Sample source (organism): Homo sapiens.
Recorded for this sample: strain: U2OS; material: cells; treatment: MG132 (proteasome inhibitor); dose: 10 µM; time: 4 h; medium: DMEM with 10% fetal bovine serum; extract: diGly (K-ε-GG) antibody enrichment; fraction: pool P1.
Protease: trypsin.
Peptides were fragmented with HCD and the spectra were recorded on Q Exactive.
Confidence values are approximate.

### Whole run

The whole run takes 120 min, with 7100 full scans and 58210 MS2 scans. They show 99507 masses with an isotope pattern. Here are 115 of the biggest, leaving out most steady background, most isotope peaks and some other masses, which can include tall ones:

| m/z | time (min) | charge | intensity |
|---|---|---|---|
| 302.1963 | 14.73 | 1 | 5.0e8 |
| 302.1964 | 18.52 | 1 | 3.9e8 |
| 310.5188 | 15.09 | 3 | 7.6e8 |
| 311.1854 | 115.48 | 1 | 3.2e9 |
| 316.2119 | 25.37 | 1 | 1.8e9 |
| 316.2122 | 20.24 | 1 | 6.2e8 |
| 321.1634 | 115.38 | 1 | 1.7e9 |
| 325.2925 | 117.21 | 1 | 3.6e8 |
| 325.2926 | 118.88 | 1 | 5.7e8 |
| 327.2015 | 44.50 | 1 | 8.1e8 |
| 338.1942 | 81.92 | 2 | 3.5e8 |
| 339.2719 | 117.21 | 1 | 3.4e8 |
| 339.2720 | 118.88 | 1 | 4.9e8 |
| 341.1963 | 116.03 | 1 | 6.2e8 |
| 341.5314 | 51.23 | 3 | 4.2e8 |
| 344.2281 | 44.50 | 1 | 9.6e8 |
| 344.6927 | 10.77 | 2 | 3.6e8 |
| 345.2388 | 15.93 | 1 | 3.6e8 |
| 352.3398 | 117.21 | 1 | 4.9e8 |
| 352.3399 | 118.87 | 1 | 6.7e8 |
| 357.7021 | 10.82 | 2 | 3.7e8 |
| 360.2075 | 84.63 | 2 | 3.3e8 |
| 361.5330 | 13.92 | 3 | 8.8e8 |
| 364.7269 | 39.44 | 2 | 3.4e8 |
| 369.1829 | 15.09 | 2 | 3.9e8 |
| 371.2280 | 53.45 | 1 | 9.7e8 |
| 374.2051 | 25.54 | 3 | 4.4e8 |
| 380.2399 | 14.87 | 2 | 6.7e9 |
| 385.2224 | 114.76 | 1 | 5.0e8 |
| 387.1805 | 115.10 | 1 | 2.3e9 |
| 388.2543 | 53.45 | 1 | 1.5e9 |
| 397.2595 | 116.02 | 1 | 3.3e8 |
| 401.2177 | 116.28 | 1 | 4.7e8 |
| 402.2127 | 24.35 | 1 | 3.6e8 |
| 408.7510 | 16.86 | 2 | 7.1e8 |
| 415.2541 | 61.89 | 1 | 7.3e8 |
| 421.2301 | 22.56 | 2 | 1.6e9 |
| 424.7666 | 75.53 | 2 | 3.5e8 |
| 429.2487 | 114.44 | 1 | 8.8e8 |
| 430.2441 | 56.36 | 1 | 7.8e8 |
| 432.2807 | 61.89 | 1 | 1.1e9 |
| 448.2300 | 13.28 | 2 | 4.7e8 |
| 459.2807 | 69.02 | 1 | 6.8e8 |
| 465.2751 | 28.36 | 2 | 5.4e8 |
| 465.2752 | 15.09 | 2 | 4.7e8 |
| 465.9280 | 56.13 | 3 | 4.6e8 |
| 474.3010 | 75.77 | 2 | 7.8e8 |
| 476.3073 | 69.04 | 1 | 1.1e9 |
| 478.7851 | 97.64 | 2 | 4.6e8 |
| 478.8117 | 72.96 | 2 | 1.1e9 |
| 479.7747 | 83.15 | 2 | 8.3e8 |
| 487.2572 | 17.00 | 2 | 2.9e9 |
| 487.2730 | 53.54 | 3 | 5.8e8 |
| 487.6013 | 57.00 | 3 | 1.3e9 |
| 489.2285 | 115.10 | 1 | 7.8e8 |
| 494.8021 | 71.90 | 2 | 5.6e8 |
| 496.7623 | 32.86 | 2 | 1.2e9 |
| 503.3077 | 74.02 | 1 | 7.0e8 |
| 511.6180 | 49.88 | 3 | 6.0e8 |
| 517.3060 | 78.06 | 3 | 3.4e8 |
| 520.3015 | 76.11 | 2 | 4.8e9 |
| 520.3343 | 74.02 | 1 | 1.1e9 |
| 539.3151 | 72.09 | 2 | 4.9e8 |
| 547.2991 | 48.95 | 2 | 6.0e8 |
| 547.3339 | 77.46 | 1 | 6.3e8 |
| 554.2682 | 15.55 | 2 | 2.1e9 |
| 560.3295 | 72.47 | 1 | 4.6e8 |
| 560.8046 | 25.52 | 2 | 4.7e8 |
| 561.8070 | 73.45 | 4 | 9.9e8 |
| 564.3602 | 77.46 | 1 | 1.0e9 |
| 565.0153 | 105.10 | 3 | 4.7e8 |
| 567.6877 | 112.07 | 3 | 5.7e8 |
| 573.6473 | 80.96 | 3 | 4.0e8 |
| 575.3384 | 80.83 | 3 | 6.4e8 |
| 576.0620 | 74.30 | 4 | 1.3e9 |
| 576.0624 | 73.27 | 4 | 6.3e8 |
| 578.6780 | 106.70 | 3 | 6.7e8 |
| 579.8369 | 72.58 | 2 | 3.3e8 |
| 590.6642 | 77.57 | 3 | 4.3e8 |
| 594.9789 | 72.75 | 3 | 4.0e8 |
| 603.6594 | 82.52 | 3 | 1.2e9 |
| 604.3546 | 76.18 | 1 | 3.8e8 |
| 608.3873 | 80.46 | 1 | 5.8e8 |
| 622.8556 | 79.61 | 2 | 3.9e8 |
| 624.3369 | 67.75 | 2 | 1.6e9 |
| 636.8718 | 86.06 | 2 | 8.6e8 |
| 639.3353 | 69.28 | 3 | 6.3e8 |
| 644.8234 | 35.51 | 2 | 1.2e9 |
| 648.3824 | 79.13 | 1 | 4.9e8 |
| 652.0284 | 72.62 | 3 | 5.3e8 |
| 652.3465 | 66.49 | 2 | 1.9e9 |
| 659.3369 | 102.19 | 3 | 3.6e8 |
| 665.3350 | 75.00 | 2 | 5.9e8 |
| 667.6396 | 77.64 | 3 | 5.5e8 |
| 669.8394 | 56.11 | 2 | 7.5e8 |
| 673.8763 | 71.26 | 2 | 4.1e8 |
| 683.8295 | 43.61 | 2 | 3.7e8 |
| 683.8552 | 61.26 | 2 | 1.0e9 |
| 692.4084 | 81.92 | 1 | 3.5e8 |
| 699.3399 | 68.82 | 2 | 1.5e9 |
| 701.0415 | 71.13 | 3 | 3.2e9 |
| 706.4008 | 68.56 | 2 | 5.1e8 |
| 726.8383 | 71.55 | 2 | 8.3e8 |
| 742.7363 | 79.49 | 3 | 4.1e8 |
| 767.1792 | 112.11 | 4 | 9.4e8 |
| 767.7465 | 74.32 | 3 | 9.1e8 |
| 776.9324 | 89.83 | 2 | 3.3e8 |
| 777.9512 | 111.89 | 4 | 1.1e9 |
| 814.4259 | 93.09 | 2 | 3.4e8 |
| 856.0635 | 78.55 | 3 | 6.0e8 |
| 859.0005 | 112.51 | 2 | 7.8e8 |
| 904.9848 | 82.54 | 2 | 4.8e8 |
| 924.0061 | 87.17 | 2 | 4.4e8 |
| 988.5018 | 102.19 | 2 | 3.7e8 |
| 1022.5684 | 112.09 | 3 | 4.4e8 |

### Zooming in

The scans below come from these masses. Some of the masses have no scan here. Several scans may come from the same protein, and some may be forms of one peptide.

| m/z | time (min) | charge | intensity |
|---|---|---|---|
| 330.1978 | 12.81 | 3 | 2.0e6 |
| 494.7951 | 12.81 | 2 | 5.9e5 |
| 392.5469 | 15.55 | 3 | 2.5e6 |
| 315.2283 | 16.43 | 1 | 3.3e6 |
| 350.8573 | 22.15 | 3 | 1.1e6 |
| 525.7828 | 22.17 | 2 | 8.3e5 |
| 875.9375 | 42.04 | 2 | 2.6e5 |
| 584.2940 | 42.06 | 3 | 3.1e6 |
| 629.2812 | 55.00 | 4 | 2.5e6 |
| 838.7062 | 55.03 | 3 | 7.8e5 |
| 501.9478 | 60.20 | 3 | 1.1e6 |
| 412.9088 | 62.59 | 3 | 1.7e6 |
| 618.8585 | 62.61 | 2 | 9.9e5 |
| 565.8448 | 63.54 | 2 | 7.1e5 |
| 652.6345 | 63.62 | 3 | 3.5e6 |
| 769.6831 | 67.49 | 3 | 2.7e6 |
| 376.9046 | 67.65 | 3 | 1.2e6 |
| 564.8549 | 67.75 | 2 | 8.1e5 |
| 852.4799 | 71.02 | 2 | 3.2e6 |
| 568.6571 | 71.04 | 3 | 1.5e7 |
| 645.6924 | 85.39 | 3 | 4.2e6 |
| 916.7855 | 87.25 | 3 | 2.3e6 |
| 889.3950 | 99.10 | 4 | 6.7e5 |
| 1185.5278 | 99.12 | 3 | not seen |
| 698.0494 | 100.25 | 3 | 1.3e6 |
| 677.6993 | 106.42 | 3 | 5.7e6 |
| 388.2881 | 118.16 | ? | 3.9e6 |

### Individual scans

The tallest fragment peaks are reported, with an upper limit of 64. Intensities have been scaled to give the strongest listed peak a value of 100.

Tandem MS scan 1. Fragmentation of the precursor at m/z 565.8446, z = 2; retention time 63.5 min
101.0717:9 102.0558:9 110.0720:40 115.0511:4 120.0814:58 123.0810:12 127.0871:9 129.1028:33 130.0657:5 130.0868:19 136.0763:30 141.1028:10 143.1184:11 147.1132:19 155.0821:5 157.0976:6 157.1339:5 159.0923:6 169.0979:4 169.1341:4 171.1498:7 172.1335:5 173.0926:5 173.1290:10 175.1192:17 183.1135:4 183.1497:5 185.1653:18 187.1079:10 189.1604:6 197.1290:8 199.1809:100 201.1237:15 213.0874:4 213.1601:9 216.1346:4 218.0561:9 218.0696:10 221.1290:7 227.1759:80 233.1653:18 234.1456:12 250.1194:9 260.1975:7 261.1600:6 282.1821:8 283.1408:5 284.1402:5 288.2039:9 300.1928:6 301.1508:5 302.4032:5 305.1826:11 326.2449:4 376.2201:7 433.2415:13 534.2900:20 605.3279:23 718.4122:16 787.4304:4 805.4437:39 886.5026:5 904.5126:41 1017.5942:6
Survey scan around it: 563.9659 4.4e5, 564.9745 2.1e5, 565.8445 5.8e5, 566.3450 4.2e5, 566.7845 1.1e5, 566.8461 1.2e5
Fragment ions: 199.1809 [a2], 227.1759 [b2], 904.5126 [y10], 805.4437 [y9], 129.1028 [y1-H2O], 605.3279 [y7], 534.2900 [y6], 130.0868 [y1-NH3], 147.1132 [y1], 185.1653 [internal LV-CO], 718.4122 [y8], 201.1237 [internal SL], 433.2415 [y5], 234.1456 [y2], 305.1826 [y3], 187.1079 [internal VS], 173.1290 [internal SL-CO], 213.1601 [internal LV], 282.1821 [internal LVS-H2O], 376.2201 [y4], 300.1928 [internal LVS], 1017.5942 [y11], 155.0821 [internal AT-H2O], 886.5026 [y10-H2O], 173.0926 [internal AT], 301.1508 [internal ATGA], 183.1135 [internal SL-H2O], 216.1346 [y2-H2O], 787.4304 [y9-H2O], 326.2449 [b3], 169.0979 [internal VS-H2O]
ID: ILVSLATGAASK, very strong, 99%

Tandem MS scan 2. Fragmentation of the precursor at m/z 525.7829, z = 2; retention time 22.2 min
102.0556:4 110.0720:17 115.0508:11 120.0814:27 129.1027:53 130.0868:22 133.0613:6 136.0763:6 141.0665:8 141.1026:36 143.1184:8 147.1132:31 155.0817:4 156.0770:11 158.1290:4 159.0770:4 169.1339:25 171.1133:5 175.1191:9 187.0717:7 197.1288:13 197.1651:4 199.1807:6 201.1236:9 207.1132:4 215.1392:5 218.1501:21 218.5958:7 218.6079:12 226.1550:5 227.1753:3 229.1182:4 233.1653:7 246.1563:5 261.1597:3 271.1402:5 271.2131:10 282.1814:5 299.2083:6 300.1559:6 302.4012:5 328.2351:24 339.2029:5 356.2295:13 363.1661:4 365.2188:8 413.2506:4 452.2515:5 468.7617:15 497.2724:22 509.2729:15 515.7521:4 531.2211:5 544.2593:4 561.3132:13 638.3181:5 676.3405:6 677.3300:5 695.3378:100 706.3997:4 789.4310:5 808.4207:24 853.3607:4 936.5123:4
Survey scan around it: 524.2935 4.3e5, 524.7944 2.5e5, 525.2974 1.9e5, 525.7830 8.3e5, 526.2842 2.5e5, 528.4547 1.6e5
Fragment ions: 695.3378 [y7], 129.1027 [y1-H2O], 147.1132 [y1], 120.0814 [F immonium], 808.4207 [y8], 328.2351 [a2], 130.0868 [y1-NH3], 218.1501 [y2], 509.2729 [y5], 356.2295 [b2], 201.1236 [y2-NH3], 365.2188 [y3], 143.1184 [internal LG-CO], 187.0717 [internal GE], 300.1559 [internal LGE], 171.1133 [internal LG], 638.3181 [y6], 677.3300 [y7-H2O], 339.2029 [b2-NH3], 452.2515 [y4], 159.0770 [internal GE-CO], 413.2506 [b3], 363.1661 [internal GSFA], 102.0556 [E immonium]
ID: K[GG]LGEGSFAK, very strong, 99%

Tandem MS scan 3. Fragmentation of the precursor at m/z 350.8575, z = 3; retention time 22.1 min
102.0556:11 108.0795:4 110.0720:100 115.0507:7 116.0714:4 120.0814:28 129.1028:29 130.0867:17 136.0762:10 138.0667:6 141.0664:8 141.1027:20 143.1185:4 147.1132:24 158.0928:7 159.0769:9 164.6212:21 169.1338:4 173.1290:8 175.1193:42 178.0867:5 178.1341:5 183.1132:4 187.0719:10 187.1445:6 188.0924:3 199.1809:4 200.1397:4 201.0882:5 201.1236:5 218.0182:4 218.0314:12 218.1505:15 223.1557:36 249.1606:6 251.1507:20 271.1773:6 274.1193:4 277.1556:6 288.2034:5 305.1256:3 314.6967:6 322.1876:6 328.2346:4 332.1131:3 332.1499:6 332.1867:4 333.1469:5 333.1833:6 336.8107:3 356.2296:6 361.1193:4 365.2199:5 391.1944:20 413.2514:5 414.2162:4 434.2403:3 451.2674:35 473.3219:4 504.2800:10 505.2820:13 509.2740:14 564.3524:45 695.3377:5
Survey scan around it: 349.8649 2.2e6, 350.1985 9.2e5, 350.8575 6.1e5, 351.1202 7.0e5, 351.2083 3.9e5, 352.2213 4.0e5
Same neutral mass as scan 2, at another charge and at about the same time. Recurring here: scan 2's b2, b3, y1, y2, y3, y5 and y7.
Fragment ions: 129.1028 [y1-H2O], 120.0814 [F immonium], 147.1132 [y1], 130.0867 [y1-NH3], 218.1505 [y2], 509.2740 [y5], 102.0556 [E immonium], 356.2296 [b2], 695.3377 [y7], 365.2199 [y3], 413.2514 [b3], 201.1236 [y2-NH3], 183.1132 [y3(2+)], 200.1397 [y2-H2O], 328.2346 [a2], 434.2403 [y4-H2O]
ID: K[GG]LGEGSFAK, very strong, 99%

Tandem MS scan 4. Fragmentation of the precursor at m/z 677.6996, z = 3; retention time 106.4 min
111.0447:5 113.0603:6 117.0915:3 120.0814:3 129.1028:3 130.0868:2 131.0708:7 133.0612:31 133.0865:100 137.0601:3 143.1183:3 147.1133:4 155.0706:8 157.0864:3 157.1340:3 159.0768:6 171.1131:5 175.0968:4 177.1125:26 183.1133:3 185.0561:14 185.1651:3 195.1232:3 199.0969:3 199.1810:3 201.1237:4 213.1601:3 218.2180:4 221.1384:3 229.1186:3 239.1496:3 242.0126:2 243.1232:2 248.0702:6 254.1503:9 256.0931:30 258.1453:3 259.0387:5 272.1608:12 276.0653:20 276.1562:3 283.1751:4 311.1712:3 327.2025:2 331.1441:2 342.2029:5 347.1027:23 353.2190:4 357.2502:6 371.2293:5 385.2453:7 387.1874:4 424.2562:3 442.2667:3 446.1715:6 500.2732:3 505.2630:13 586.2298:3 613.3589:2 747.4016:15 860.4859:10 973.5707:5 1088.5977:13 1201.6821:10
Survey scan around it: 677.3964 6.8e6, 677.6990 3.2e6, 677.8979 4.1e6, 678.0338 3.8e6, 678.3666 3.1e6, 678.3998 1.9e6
Fragment ions: 347.1027 [b3], 276.0653 [b2], 747.4016 [y5], 505.2630 [y4], 1088.5977 [y8], 272.1608 [internal LSA], 1201.6821 [y9], 860.4859 [y6], 254.1503 [internal LSA-H2O], 385.2453 [internal LSAI], 446.1715 [b4], 248.0702 [a2], 342.2029 [internal IID], 973.5707 [y7], 371.2293 [internal AVLS], 387.1874 [y3-NH3], 147.1133 [y1], 129.1028 [y1-H2O], 276.1562 [y2], 258.1453 [y2-H2O], 130.0868 [y1-NH3], 331.1441 [internal C[Carbamidomethyl]AV]
ID: DC[Carbamidomethyl]AVLSAIIDLIK[GG]TQEK, very strong, 99%

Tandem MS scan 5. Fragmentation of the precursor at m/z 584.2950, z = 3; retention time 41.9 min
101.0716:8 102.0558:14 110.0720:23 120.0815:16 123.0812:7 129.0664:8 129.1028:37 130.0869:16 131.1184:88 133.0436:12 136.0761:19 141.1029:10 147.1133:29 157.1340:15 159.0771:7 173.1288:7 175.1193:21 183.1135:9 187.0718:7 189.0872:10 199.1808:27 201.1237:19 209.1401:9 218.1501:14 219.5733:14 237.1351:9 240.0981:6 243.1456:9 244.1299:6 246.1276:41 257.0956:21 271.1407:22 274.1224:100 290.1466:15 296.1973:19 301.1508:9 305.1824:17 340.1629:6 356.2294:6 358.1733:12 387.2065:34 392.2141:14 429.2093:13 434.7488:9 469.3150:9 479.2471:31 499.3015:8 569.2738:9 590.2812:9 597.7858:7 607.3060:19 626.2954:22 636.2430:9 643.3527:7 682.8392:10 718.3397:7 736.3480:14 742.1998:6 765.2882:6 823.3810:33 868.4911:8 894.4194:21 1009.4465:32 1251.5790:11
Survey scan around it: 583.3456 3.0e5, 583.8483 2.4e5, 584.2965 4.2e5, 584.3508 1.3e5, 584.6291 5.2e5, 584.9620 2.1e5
Fragment ions: 274.1224 [b2], 246.1276 [a2], 129.1028 [y1-H2O], 387.2065 [b3], 823.3810 [y8], 1009.4465 [y10], 479.2471 [y5], 147.1133 [y1], 626.2954 [y11(2+)], 894.4194 [y9], 201.1237 [y2-NH3], 607.3060 [y6], 305.1824 [y3], 130.0869 [y1-NH3], 392.2141 [y4], 218.1501 [y2], 102.0558 [E immonium], 736.3480 [y7], 429.2093 [internal K[GG]DA], 358.1733 [internal K[GG]D], 133.0436 [C(cam) immonium], 1251.5790 [y11], 682.8392 [y12(2+)], 469.3150 [internal LIK[GG]], 590.2812 [y6-NH3], 101.0716 [Q immonium], 159.0771 [internal AS], 187.0718 [internal DA], 718.3397 [y7-H2O], 356.2294 [internal IK[GG]]
ID: LC[Carbamidomethyl]LIK[GG]DASEQSSSAK, very strong, 99%

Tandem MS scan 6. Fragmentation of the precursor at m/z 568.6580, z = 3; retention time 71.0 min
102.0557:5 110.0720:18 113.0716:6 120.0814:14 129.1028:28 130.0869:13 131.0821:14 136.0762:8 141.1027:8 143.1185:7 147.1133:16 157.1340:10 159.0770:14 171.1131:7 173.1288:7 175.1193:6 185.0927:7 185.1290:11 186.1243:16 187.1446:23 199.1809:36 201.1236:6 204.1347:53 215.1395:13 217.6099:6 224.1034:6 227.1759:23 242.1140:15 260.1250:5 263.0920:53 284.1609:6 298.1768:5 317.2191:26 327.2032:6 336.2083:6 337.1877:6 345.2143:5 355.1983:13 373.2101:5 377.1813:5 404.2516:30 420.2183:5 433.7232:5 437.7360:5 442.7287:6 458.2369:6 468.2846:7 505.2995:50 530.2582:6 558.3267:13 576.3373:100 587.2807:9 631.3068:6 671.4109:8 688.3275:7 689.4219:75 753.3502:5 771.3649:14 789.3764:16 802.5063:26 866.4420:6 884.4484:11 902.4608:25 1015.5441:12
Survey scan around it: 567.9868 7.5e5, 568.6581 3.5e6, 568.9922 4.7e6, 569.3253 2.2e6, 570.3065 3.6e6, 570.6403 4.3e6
Fragment ions: 576.3373 [y6], 689.4219 [y7], 204.1347 [y2], 505.2995 [y5], 199.1809 [internal LL-CO], 404.2516 [y4], 129.1028 [y1-H2O], 317.2191 [y3], 802.5063 [y8], 902.4608 [b8], 187.1446 [internal TL-CO], 227.1759 [internal LL], 186.1243 [y2-H2O], 147.1133 [y1], 789.3764 [b7], 242.1140 [internal ATS-H2O], 131.0821 [a2], 771.3649 [b7-H2O], 159.0770 [b2], 215.1395 [internal TL], 558.3267 [y6-H2O], 130.0869 [y1-NH3], 1015.5441 [b9], 884.4484 [b8-H2O], 185.1290 [internal LA], 157.1340 [internal LA-CO], 587.2807 [b5], 671.4109 [y7-H2O], 688.3275 [b6], 173.1288 [internal SL-CO], 143.1185 [internal LG-CO], 171.1131 [internal LG], 336.2083 [y7-H2O(2+)], 530.2582 [internal TGK[GG]E], 442.7287 [b8-H2O(2+)], 458.2369 [b4], 201.1236 [internal SL], 345.2143 [y7(2+)], 373.2101 [internal LATS], 260.1250 [internal ATS], 102.0557 [E immonium]
ID: GTGK[GG]ETTLLLATSLGK, very strong, 99%

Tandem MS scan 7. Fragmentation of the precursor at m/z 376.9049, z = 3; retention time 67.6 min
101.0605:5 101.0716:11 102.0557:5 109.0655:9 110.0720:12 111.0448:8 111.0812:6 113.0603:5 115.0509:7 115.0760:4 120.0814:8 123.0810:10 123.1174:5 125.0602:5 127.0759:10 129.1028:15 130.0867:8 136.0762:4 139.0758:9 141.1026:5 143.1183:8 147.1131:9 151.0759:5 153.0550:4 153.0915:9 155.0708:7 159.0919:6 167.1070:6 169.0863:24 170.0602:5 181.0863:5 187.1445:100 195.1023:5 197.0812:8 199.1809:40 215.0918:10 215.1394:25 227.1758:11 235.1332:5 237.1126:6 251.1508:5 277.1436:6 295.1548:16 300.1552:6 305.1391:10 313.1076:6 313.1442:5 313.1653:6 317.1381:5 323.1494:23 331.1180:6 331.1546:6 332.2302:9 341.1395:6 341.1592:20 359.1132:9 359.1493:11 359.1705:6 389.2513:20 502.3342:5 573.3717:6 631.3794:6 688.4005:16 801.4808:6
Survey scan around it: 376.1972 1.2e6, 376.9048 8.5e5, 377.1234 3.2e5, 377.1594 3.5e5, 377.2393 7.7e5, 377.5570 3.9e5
Fragment ions: 187.1445 [a2], 215.1394 [b2], 389.2513 [y2], 688.4005 [y5], 129.1028 [y1-H2O], 147.1131 [y1], 130.0867 [y1-NH3], 573.3717 [y4], 801.4808 [y6], 300.1552 [internal LDA], 502.3342 [y3]
ID: TLILDALK[GG]K, very strong, 99%

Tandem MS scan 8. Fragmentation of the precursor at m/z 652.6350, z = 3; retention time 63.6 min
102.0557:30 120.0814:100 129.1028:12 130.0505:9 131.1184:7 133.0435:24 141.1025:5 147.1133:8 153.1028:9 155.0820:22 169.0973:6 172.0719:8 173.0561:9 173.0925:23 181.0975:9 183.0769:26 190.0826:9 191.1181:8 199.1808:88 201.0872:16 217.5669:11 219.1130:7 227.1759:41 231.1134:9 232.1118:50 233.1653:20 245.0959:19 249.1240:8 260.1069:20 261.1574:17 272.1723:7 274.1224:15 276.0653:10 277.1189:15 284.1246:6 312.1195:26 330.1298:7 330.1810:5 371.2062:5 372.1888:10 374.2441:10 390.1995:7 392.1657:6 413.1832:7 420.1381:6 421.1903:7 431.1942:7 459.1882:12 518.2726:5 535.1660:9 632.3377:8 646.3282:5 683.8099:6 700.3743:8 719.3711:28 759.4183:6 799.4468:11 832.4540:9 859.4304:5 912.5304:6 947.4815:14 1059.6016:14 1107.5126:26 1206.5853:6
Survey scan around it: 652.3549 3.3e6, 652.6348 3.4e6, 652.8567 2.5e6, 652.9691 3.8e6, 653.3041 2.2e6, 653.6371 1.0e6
Fragment ions: 120.0814 [F immonium], 102.0557 [a1], 719.3711 [y5], 183.0769 [b2-H2O], 312.1195 [b3-H2O], 1107.5126 [y8], 133.0435 [C(cam) immonium], 173.0925 [a2], 261.1574 [y2], 201.0872 [b2], 947.4815 [y7], 459.1882 [b4-H2O], 129.1028 [y1-H2O], 372.1888 [y3-H2O], 832.4540 [y6], 535.1660 [internal C[Carbamidomethyl]VC[Carbamidomethyl]D], 147.1133 [y1], 632.3377 [y4], 390.1995 [y3], 330.1298 [b3], 421.1903 [internal FIC[Carbamidomethyl]], 1206.5853 [y9], 420.1381 [internal C[Carbamidomethyl]VC[Carbamidomethyl]], 683.8099 [y10(2+)]
ID: EAEFIC[Carbamidomethyl]VC[Carbamidomethyl]DISK[GG]ENK, very strong, 99%

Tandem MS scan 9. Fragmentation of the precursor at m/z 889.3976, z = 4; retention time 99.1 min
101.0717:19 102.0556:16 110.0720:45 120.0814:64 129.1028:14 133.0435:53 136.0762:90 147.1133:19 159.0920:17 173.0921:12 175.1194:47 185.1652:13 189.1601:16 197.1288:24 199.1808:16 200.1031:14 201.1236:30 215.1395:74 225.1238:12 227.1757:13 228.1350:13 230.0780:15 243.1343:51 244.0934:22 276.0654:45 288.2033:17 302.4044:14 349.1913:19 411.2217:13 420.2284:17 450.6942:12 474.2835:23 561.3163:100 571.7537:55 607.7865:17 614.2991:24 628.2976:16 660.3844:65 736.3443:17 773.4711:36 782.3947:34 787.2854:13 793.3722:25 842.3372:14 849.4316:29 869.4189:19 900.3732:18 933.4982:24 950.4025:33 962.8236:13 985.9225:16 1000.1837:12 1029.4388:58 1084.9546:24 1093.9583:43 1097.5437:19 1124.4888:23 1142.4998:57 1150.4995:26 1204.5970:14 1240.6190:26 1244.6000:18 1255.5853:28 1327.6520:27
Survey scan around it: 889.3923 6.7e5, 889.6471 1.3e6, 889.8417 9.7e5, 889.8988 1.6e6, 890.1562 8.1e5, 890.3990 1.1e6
Fragment ions: 561.3163 [y4], 136.0762 [Y immonium], 215.1395 [a2], 660.3844 [y5], 1029.4388 [y17(2+)], 1142.4998 [b9], 571.7537 [b9(2+)], 133.0435 [C(cam) immonium], 243.1343 [b2], 175.1194 [y1], 276.0654 [internal C[Carbamidomethyl]D], 110.0720 [H immonium], 1093.9583 [y18(2+)], 773.4711 [y6], 950.4025 [y15(2+)], 849.4316 [b7-H2O], 1255.5853 [b10], 1327.6520 [y11], 1150.4995 [y19(2+)], 1240.6190 [y10], 1084.9546 [y18-H2O(2+)], 933.4982 [y7], 474.2835 [y3], 1124.4888 [b9-H2O], 288.2033 [y2], 736.3443 [b6-H2O], 159.0920 [W immonium], 199.1808 [internal LL-CO], 985.9225 [y16(2+)], 102.0556 [a1], 628.2976 [b10(2+)], 227.1757 [internal LL], 225.1238 [b2-H2O]
ID: ELLC[Carbamidomethyl]HTLC[Carbamidomethyl]DILESAC[Carbamidomethyl]C[Carbamidomethyl]DHSGSYC[Carbamidomethyl]LVSWLR, very strong, 99%

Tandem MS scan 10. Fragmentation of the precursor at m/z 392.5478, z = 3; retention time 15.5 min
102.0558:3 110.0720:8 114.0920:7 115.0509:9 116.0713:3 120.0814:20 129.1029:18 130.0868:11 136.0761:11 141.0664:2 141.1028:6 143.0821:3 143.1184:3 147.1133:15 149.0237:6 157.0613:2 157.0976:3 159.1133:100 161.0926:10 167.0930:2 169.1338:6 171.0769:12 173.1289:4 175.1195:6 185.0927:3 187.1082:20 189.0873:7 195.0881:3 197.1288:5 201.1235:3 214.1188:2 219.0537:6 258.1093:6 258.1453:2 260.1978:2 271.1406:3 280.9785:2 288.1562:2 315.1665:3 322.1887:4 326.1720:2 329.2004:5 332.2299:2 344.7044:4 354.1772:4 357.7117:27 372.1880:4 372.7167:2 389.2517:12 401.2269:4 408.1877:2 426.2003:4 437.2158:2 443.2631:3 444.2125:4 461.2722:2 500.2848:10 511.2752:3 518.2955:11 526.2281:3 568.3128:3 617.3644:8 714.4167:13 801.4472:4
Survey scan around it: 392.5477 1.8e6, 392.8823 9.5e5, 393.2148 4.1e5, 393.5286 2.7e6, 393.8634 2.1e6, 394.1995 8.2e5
Fragment ions: 159.1133 [a2], 357.7117 [y5(2+)], 187.1082 [b2], 129.1029 [y1-H2O], 147.1133 [y1], 714.4167 [y5], 171.0769 [internal TS-H2O], 389.2517 [y2], 130.0868 [y1-NH3], 518.2955 [y3], 161.0926 [internal TS-CO], 500.2848 [y3-H2O], 617.3644 [y4], 189.0873 [internal TS], 169.1338 [internal PV-CO], 197.1288 [internal PV], 401.2269 [y6(2+)], 354.1772 [internal EK[GG]-H2O], 444.2125 [b5-H2O], 173.1289 [internal VT-CO], 801.4472 [y6], 372.1880 [internal EK[GG]], 568.3128 [internal PVEK[GG]], 102.0558 [E immonium], 185.0927 [internal SP], 201.1235 [internal VT], 157.0976 [internal SP-CO], 288.1562 [b3], 326.1720 [internal PVE]
ID: SVTSSPVEK[GG]K, very strong, 99%

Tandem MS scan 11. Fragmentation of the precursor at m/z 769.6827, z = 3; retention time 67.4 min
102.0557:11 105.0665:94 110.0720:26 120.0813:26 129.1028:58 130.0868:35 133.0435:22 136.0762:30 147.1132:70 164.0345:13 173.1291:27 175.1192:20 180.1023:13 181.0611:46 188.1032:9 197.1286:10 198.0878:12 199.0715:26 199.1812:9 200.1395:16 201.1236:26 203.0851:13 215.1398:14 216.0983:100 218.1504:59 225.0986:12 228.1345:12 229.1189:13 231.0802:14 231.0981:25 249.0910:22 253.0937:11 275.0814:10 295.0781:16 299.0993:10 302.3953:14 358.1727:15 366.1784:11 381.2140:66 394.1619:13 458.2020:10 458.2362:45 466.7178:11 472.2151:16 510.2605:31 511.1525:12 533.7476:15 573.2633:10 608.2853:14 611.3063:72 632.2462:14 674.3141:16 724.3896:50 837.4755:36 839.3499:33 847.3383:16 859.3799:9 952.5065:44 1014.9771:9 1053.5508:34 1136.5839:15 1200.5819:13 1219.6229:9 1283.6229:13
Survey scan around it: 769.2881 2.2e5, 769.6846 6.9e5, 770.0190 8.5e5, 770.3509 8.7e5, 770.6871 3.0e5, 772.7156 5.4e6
Fragment ions: 216.0983 [b2], 611.3063 [y5], 147.1132 [y1], 381.2140 [y3], 218.1504 [y2], 129.1028 [y1-H2O], 724.3896 [y6], 458.2362 [b3], 952.5065 [y8], 837.4755 [y7], 130.0868 [y1-NH3], 1053.5508 [y9], 510.2605 [y4], 136.0762 [Y immonium], 201.1236 [y2-NH3], 199.0715 [b2-NH3], 231.0981 [internal TE], 133.0435 [C(cam) immonium], 249.0910 [internal M[Oxidation]T], 674.3141 [y11(2+)], 847.3383 [b6], 295.0781 [internal M[Oxidation]M[Oxidation]], 472.2151 [internal K[GG]DN], 200.1395 [y2-H2O], 358.1727 [internal K[GG]D], 1136.5839 [y10-CH4SO], 231.0802 [internal M[Oxidation]T-H2O], 632.2462 [internal K[GG]DNC[Carbamidomethyl]], 215.1398 [internal LT], 229.1189 [internal DL], 394.1619 [internal TEY], 1283.6229 [y11-CH4SO], 1200.5819 [y10], 198.0878 [b2-H2O], 511.1525 [internal M[Oxidation]M[Oxidation]TD], 102.0557 [E immonium], 197.1286 [internal LT-H2O], 275.0814 [internal NC[Carbamidomethyl]], 573.2633 [b4], 188.1032 [a2], 859.3799 [y14-NH3(2+)]
ID: SQK[GG]DNC[Carbamidomethyl]LM[Oxidation]M[Oxidation]TDLLTEYAK, very strong, 99%

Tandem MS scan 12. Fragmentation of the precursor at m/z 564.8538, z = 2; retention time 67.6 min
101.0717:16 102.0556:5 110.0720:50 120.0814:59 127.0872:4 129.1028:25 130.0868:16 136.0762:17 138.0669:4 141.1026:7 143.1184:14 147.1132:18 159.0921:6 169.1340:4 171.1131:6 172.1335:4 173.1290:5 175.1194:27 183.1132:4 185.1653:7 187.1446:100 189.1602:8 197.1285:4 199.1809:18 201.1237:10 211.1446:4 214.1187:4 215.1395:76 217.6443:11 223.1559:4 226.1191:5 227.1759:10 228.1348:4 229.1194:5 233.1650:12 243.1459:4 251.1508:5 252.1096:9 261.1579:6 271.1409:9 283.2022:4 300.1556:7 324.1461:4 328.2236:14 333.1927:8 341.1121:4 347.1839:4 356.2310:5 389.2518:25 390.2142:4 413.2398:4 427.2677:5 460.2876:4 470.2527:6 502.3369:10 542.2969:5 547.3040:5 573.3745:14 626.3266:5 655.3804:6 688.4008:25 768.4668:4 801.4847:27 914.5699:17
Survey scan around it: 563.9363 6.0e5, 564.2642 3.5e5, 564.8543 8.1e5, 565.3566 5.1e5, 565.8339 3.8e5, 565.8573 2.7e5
The same neutral mass as scan 7, at another charge and at about the same time. Recurring here: scan 7's b2, y1, y2, y3, y4, y5 and y6.
Fragment ions: 187.1446 [a2], 215.1395 [b2], 801.4847 [y6], 688.4008 [y5], 389.2518 [y2], 129.1028 [y1-H2O], 147.1132 [y1], 199.1809 [internal LI-CO], 914.5699 [y7], 130.0868 [y1-NH3], 573.3745 [y4], 328.2236 [b3], 502.3369 [y3], 227.1759 [internal LI], 201.1237 [internal LD-CO], 300.1556 [internal LDA], 427.2677 [internal ALK[GG]], 542.2969 [internal DALK[GG]], 229.1194 [internal LD], 356.2310 [internal LK[GG]], 413.2398 [internal ILDA], 197.1285 [b2-H2O]
ID: TLILDALK[GG]K, very strong, 99%

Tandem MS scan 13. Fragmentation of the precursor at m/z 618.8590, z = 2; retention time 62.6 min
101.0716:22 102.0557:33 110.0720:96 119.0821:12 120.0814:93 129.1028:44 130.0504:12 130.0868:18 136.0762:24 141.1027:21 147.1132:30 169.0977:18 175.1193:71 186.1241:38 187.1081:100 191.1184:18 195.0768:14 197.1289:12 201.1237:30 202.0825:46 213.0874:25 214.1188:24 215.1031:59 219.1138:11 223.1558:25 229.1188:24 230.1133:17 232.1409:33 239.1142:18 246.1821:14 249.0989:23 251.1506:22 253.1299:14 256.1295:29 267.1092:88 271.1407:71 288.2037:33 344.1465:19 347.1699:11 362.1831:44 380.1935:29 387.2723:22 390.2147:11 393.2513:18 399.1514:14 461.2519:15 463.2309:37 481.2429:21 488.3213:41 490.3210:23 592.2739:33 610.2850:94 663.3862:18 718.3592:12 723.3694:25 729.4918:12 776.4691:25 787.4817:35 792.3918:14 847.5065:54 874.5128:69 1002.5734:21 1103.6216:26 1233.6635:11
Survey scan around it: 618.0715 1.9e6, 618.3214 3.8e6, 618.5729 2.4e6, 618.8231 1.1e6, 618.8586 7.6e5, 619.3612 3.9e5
Fragment ions: 120.0814 [F immonium], 847.5065 [y8], 129.1028 [y1-H2O], 147.1132 [y1], 776.4691 [y7], 101.0716 [Q immonium], 130.0868 [y1-NH3], 393.2513 [y3], 663.3862 [y6], 461.2519 [b3], 246.1821 [y2], 390.2147 [b2]
ID: FK[GG]ALAAQFVK, strong, 90%

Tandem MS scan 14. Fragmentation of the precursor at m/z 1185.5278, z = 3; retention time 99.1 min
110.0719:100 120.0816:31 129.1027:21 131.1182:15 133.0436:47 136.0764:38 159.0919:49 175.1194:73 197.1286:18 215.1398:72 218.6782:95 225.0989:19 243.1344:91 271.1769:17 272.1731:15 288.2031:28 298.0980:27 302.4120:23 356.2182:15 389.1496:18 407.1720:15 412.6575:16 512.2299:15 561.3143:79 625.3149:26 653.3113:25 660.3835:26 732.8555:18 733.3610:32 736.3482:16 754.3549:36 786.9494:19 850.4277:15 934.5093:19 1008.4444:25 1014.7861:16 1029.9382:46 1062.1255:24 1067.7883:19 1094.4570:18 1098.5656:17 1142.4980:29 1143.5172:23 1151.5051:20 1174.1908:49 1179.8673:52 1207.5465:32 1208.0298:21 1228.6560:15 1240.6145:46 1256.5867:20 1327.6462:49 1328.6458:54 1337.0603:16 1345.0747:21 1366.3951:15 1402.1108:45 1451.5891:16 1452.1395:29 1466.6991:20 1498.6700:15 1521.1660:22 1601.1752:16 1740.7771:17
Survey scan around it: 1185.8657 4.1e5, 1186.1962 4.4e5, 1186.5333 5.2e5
The same neutral mass as scan 9, in a different charge state and at about the same time. Shared peaks include scan 9's b2, b9, y1, y2, y4, y5, y10 and y11.
Fragment ions: 110.0719 [H immonium], 243.1344 [b2], 561.3143 [y4], 175.1194 [y1], 215.1398 [a2], 1328.6458 [y11 13C], 1327.6462 [y11], 159.0919 [W immonium], 133.0436 [C(cam) immonium], 1240.6145 [y10], 136.0764 [Y immonium], 754.3549 [b6], 1142.4980 [b9], 288.2031 [y2], 298.0980 [internal C[Carbamidomethyl]H], 625.3149 [a5], 660.3835 [y5], 653.3113 [b5], 225.0989 [internal HS], 389.1496 [internal LC[Carbamidomethyl]D], 732.8555 [y12(2+)], 271.1769 [y2-NH3], 736.3482 [b6-H2O], 512.2299 [internal LC[Carbamidomethyl]HT], 356.2182 [b3]
ID: ELLC[Carbamidomethyl]HTLC[Carbamidomethyl]DILESAC[Carbamidomethyl]C[Carbamidomethyl]DHSGSYC[Carbamidomethyl]LVSWLR, strong, 90%

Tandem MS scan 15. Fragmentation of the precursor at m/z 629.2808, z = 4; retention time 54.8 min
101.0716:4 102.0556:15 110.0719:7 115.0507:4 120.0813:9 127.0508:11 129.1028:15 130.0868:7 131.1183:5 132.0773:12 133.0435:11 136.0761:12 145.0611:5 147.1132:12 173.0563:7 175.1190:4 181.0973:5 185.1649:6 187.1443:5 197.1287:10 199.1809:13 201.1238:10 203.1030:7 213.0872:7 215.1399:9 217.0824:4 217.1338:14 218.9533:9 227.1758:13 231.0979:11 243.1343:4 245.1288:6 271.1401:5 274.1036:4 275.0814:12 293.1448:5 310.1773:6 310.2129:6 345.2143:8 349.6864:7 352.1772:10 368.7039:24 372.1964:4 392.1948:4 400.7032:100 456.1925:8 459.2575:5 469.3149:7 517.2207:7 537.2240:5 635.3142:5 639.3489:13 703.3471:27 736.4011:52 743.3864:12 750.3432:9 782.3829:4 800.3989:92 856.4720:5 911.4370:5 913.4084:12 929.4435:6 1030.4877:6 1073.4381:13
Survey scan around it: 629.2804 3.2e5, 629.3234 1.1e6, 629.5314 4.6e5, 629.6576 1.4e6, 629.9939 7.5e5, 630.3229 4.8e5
Fragment ions: 129.1028 [y1-H2O], 1073.4381 [y8], 136.0761 [Y immonium], 147.1132 [y1], 913.4084 [y7], 133.0435 [C(cam) immonium], 750.3432 [y6], 120.0813 [F immonium], 173.0563 [b2], 130.0868 [y1-NH3], 110.0719 [H immonium], 310.1773 [y2], 537.2240 [y8(2+)], 635.3142 [y5], 145.0611 [a2]
ID: GDNPFPK[GG]NADGTIC[Carbamidomethyl]YDSTHYK, strong, 90%

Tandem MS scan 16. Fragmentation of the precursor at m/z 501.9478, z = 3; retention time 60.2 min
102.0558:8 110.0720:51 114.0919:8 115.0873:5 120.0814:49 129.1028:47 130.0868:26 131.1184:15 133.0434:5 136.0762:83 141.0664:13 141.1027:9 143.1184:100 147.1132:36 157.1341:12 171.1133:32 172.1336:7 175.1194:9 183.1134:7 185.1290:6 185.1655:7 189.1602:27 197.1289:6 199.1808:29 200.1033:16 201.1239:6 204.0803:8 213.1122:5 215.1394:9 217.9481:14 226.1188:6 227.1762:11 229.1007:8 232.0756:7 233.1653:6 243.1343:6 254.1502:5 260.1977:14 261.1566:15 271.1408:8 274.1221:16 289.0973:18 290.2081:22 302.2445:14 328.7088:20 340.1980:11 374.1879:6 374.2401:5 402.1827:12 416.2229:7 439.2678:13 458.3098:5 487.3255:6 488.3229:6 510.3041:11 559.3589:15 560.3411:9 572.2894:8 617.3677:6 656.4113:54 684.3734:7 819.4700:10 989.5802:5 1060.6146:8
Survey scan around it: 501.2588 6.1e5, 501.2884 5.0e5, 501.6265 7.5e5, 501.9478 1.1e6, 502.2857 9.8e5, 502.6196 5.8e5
Fragment ions: 143.1184 [a2], 136.0762 [Y immonium], 656.4113 [y5], 129.1028 [y1-H2O], 147.1132 [y1], 171.1133 [b2], 130.0868 [y1-NH3], 328.7088 [y5(2+)], 289.0973 [internal C[Carbamidomethyl]AG], 559.3589 [y4], 439.2678 [internal PK[GG]V], 402.1827 [internal IC[Carbamidomethyl]AG], 510.3041 [internal PK[GG]VA], 819.4700 [y6], 1060.6146 [y9], 572.2894 [b6], 201.1239 [y2-NH3], 989.5802 [y8], 133.0434 [C(cam) immonium]
ID: AVIC[Carbamidomethyl]AGLYPK[GG]VAK, strong, 90%

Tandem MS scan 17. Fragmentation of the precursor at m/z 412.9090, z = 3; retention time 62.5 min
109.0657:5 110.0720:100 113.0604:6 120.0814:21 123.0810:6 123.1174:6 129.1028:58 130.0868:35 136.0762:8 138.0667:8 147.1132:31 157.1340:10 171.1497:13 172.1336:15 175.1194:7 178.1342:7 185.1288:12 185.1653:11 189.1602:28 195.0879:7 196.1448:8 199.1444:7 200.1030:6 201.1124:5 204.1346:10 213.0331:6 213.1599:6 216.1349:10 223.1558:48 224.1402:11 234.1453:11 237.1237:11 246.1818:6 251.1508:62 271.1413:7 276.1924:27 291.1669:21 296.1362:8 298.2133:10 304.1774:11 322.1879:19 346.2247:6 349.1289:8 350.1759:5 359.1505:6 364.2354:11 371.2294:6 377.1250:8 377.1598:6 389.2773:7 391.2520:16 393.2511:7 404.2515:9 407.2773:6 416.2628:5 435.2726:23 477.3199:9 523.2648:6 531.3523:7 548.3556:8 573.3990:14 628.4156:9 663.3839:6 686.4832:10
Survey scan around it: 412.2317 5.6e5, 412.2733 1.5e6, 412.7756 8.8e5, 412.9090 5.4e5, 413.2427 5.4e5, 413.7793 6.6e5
Same neutral mass as scan 13, at another charge and at about the same time. Recurring here: scan 13's y1, y2, y3 and y6.
Fragment ions: 129.1028 [y1-H2O], 130.0868 [y1-NH3], 147.1132 [y1], 120.0814 [F immonium], 393.2511 [y3], 246.1818 [y2], 663.3839 [y6]
ID: FK[GG]ALAAQFVK, strong, 90%

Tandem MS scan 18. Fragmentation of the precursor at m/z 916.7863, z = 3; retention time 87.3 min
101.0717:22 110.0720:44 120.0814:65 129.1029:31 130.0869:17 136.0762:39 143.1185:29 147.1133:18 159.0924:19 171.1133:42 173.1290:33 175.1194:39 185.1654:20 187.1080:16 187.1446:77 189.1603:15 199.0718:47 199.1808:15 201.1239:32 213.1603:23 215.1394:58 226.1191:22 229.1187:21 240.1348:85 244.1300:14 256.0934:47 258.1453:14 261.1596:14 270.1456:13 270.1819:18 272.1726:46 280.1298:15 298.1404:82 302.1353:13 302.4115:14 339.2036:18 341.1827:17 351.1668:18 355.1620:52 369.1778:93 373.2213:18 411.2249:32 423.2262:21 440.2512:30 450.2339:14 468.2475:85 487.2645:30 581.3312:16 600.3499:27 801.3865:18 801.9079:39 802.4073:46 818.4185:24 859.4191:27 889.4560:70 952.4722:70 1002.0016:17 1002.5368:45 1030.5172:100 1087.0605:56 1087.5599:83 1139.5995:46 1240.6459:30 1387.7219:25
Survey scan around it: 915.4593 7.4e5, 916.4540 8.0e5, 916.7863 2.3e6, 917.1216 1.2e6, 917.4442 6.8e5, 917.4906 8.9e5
Fragment ions: none
ID: no peptide assigned

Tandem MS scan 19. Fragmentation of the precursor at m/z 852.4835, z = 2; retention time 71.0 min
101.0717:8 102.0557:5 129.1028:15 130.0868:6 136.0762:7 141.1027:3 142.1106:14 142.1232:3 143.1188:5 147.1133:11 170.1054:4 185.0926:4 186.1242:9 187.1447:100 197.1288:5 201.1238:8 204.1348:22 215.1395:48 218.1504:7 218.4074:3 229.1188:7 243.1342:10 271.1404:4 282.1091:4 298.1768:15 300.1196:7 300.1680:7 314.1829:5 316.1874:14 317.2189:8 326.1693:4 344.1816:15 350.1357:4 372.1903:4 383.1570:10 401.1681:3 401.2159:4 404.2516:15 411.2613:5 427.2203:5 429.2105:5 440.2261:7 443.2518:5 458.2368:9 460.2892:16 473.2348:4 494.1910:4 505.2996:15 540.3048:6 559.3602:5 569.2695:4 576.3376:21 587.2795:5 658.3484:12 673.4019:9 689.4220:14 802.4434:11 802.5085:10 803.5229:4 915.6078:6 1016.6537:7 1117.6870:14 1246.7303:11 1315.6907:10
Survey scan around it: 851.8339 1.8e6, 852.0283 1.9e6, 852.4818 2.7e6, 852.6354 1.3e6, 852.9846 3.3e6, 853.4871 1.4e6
The same neutral mass as scan 6, at another charge and at about the same time. Recurring here: scan 6's y1, y2, y3, y4, y5, y6, y7 and y8.
Fragment ions: 204.1348 [y2], 576.3376 [y6], 505.2996 [y5], 404.2516 [y4], 129.1028 [y1-H2O], 298.1768 [internal TTL-H2O], 1117.6870 [y11], 316.1874 [internal TTL], 689.4220 [y7], 1246.7303 [y12], 147.1133 [y1], 802.5085 [y8], 458.2368 [b4], 186.1242 [y2-H2O], 317.2189 [y3], 440.2261 [b4-H2O], 130.0868 [y1-NH3], 102.0557 [E immonium], 429.2105 [internal GK[GG]E], 587.2795 [b5], 569.2695 [b5-H2O], 401.2159 [internal TGK[GG]], 473.2348 [internal K[GG]ET]
ID: GTGK[GG]ETTLLLATSLGK, very strong, 99%

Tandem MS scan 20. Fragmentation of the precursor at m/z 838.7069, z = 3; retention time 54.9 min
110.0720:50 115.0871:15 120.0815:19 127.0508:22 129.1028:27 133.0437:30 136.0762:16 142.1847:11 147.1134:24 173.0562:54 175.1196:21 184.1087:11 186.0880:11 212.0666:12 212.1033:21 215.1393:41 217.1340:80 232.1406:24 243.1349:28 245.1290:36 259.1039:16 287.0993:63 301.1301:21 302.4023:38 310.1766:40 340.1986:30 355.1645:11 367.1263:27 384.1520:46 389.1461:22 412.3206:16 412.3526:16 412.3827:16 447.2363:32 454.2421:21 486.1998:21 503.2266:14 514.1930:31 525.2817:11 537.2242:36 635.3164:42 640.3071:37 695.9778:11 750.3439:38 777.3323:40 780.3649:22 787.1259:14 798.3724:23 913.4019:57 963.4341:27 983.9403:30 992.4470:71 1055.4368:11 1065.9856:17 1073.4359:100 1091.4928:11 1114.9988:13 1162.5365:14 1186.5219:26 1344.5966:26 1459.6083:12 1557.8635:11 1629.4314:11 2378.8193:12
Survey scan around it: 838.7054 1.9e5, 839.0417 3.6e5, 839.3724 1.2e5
Same neutral mass as scan 15, in a different charge state and at about the same time. Recurring here: that scan's b2, y1, y2, y5, y6, y7, y8 and y8(2+).
Fragment ions: 1073.4359 [y8], 217.1340 [internal PF-CO], 992.4470 [y16(2+)], 287.0993 [b3], 913.4019 [y7], 173.0562 [b2], 110.0720 [H immonium], 384.1520 [b4], 635.3164 [y5], 215.1393 [internal TI], 310.1766 [y2], 750.3439 [y6], 640.3071 [internal PK[GG]NAD], 537.2242 [y8(2+)], 245.1290 [internal PF], 447.2363 [y3], 514.1930 [b5-NH3], 340.1986 [internal PK[GG]], 983.9403 [y16-NH3(2+)], 133.0437 [C(cam) immonium], 129.1028 [y1-H2O], 367.1263 [b4-NH3], 1186.5219 [y9], 1344.5966 [y11], 147.1134 [y1], 212.1033 [internal NP], 454.2421 [internal PK[GG]N], 301.1301 [internal HY], 120.0815 [F immonium], 1065.9856 [y17(2+)], 136.0762 [Y immonium], 259.1039 [a3], 1162.5365 [y19-H2O(2+)], 1459.6083 [y12], 186.0880 [internal NA], 184.1087 [internal NP-CO], 525.2817 [internal PK[GG]NA], 1055.4368 [y8-H2O]
ID: GDNPFPK[GG]NADGTIC[Carbamidomethyl]YDSTHYK, very strong, 99%

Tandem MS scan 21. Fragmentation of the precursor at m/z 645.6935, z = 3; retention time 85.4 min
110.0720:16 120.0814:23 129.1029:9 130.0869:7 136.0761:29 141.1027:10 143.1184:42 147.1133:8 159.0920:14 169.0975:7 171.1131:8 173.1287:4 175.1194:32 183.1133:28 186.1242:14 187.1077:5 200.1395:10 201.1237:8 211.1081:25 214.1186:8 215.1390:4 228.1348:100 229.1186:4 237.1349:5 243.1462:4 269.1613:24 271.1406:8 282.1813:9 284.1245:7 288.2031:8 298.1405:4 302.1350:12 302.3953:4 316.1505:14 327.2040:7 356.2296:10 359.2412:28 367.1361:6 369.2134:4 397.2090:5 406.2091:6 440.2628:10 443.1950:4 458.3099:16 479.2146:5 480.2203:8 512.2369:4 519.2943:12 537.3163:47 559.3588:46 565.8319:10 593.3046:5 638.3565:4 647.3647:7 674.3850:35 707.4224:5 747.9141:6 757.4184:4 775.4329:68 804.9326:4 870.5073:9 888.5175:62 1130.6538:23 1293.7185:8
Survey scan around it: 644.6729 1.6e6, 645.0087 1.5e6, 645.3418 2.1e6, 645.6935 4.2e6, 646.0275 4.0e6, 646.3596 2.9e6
Fragment ions: 228.1348 [b2], 775.4329 [y7], 888.5175 [y8], 559.3588 [y5], 143.1184 [internal VA-CO], 674.3850 [y6], 175.1194 [y1], 136.0761 [Y immonium], 183.1133 [internal TV-H2O], 359.2412 [y3], 211.1081 [b2-NH3], 1130.6538 [y9], 458.3099 [y4], 316.1505 [internal SDL], 186.1242 [internal NV-CO], 519.2943 [internal LYK[GG]], 302.1350 [internal VSD], 200.1395 [a2], 356.2296 [internal K[GG]L], 565.8319 [y9(2+)], 870.5073 [y8-H2O], 201.1237 [internal TV], 288.2031 [y2], 214.1186 [internal NV], 1293.7185 [y10], 171.1131 [internal VA], 169.0975 [internal VS-H2O], 647.3647 [y10(2+)], 327.2040 [b3], 284.1245 [internal VSD-H2O], 406.2091 [internal YK[GG]], 479.2146 [internal SDLY], 397.2090 [b4-NH3], 187.1077 [internal VS], 229.1186 [internal DL], 757.4184 [y7-H2O], 512.2369 [b5-NH3], 298.1405 [internal SDL-H2O], 215.1390 [internal LT], 638.3565 [y10-H2O(2+)], 804.9326 [y13(2+)], 173.1287 [internal TV-CO]
ID: LNVSDLYK[GG]LTDTVAIR, very strong, 99%

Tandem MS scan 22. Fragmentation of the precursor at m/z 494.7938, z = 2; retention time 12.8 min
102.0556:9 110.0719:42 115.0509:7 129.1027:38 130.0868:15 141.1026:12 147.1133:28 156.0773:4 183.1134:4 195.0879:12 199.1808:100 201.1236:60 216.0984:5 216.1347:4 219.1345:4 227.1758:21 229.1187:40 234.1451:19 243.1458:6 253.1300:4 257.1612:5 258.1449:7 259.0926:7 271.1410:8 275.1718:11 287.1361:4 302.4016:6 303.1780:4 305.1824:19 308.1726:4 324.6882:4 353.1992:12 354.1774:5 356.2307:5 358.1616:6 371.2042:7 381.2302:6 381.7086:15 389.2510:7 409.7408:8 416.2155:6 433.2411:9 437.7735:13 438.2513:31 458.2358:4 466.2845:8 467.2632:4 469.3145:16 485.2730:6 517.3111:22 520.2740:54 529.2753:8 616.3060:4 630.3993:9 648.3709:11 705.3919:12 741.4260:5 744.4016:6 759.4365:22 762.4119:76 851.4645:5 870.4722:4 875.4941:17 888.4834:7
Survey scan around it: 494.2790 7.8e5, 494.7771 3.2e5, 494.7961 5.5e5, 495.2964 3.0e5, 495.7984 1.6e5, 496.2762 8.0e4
Fragment ions: 199.1808 [a2], 762.4119 [y6], 520.2740 [y5], 129.1027 [y1-H2O], 438.2513 [y7(2+)], 147.1133 [y1], 227.1758 [b2], 305.1824 [y3], 234.1451 [y2], 875.4941 [y7], 469.3145 [b3], 381.7086 [y6(2+)], 130.0868 [y1-NH3], 433.2411 [y4], 529.2753 [internal K[GG]SQA], 416.2155 [y4-NH3], 744.4016 [y6-H2O], 356.2307 [internal LK[GG]], 216.0984 [internal SQ], 458.2358 [internal K[GG]SQ], 287.1361 [internal SQA], 216.1347 [y2-H2O]
ID: LLK[GG]SQASK, very strong, 99%

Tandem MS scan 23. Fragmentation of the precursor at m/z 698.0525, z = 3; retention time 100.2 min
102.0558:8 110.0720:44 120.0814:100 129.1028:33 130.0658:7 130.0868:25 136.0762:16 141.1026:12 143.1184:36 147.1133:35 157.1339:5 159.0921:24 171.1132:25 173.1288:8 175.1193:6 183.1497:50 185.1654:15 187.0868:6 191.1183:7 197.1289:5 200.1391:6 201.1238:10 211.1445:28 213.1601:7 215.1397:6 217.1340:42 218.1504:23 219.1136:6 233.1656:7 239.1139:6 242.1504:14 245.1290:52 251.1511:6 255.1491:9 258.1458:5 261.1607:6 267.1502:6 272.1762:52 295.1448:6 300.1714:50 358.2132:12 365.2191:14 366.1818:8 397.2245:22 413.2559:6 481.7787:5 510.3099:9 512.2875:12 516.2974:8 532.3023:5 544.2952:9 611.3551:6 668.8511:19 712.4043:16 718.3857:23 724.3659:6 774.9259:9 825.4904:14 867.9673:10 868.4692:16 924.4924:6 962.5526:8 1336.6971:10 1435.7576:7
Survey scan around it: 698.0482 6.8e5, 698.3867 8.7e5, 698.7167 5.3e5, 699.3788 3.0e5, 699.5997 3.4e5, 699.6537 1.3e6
Fragment ions: 120.0814 [F immonium], 272.1762 [internal IW-CO], 245.1290 [b2], 300.1714 [internal IW], 183.1497 [internal PI-CO], 110.0720 [H immonium], 217.1340 [a2], 147.1133 [y1], 129.1028 [y1-H2O], 211.1445 [internal PI], 130.0868 [y1-NH3], 159.0921 [W immonium], 218.1504 [y2], 718.3857 [y13(2+)], 397.2245 [internal PIW], 668.8511 [y12(2+)], 712.4043 [y6], 868.4692 [y15(2+) 13C], 185.1654 [internal IV-CO], 365.2191 [y3], 825.4904 [y7], 512.2875 [y4], 358.2132 [b3], 1336.6971 [y12], 201.1238 [y2-NH3], 867.9673 [y15(2+)], 544.2952 [b4], 774.9259 [y14(2+)], 510.3099 [internal PIWI], 102.0558 [E immonium], 366.1818 [internal FFA], 962.5526 [y8], 516.2974 [a4], 191.1183 [internal FA-CO], 213.1601 [internal IV], 1435.7576 [y13], 267.1502 [internal FF-CO], 413.2559 [internal IWI], 251.1511 [internal HL], 200.1391 [y2-H2O], 611.3551 [y5], 219.1136 [internal FA], 295.1448 [internal FF], 239.1139 [internal TH], 215.1397 [internal LT], 532.3023 [y9(2+)], 481.7787 [y8(2+)], 197.1289 [internal LT-H2O]
ID: FPIWIVGSETHLTVFFAK, strong, 90%

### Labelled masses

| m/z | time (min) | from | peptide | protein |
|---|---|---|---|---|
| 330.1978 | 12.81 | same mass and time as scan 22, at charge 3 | LLK[GG]SQASK | MARF1 |
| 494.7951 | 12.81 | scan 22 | LLK[GG]SQASK | MARF1 |
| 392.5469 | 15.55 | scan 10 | SVTSSPVEK[GG]K | MARF1 |
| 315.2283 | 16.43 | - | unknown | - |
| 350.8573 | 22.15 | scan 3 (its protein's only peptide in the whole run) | K[GG]LGEGSFAK | HUNK (rests on one peptide) |
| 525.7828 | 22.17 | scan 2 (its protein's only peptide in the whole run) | K[GG]LGEGSFAK | HUNK (rests on one peptide) |
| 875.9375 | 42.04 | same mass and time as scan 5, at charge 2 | LC[Carbamidomethyl]LIK[GG]DASEQSSSAK | MARF1 |
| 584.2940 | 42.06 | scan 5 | LC[Carbamidomethyl]LIK[GG]DASEQSSSAK | MARF1 |
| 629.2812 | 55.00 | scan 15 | GDNPFPK[GG]NADGTIC[Carbamidomethyl]YDSTHYK | AKR1A1 |
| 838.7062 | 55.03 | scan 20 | GDNPFPK[GG]NADGTIC[Carbamidomethyl]YDSTHYK | AKR1A1 |
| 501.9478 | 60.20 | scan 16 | AVIC[Carbamidomethyl]AGLYPK[GG]VAK | DHX36 |
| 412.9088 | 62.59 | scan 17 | FK[GG]ALAAQFVK | MARF1 |
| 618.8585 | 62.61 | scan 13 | FK[GG]ALAAQFVK | MARF1 |
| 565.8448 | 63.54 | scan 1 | ILVSLATGAASK | MARF1 |
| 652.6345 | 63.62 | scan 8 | EAEFIC[Carbamidomethyl]VC[Carbamidomethyl]DISK[GG]ENK | MARF1 |
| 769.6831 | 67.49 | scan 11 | SQK[GG]DNC[Carbamidomethyl]LM[Oxidation]M[Oxidation]TDLLTEYAK | MARF1 |
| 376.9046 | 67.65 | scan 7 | TLILDALK[GG]K | HES1 |
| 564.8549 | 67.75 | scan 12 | TLILDALK[GG]K | HES1 |
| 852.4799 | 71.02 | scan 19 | GTGK[GG]ETTLLLATSLGK | MARF1 |
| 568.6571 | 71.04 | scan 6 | GTGK[GG]ETTLLLATSLGK | MARF1 |
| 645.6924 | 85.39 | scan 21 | LNVSDLYK[GG]LTDTVAIR | MARF1 |
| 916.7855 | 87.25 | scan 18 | unknown | - |
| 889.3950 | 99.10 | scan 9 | ELLC[Carbamidomethyl]HTLC[Carbamidomethyl]DILESAC[Carbamidomethyl]C[Carbamidomethyl]DHSGSYC[Carbamidomethyl]LVSWLR | MINDY3 |
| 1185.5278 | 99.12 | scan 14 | ELLC[Carbamidomethyl]HTLC[Carbamidomethyl]DILESAC[Carbamidomethyl]C[Carbamidomethyl]DHSGSYC[Carbamidomethyl]LVSWLR | MINDY3 |
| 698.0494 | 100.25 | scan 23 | FPIWIVGSETHLTVFFAK | MINDY3 |
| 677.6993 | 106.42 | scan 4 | DC[Carbamidomethyl]AVLSAIIDLIK[GG]TQEK | DHX36 |
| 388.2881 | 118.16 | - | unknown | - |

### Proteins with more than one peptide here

- Scans 1, 5, 6, 8, 10, 11, 13, 17, 19, 21 and 22: 9 peptides of Meiosis regulator and mRNA stability factor 1 (MARF1, Q9Y4F3). These scans cover residues 315-330, 387-401, 613-627, 712-721, 863-874, 912-927, 1186-1193, 1336-1345 and 1349-1366 of its 1742 residues.
- Scans 4 and 16: 2 peptides of ATP-dependent DNA/RNA helicase DHX36 (DHX36, Q9H2U1). These scans cover residues 833-845 and 976-992 of its 1008 residues.
- Scans 9, 14 and 23: 2 peptides of Ubiquitin carboxyl-terminal hydrolase MINDY-3 (MINDY3, Q9H8M7). These scans cover residues 84-112 and 277-294 of its 445 residues.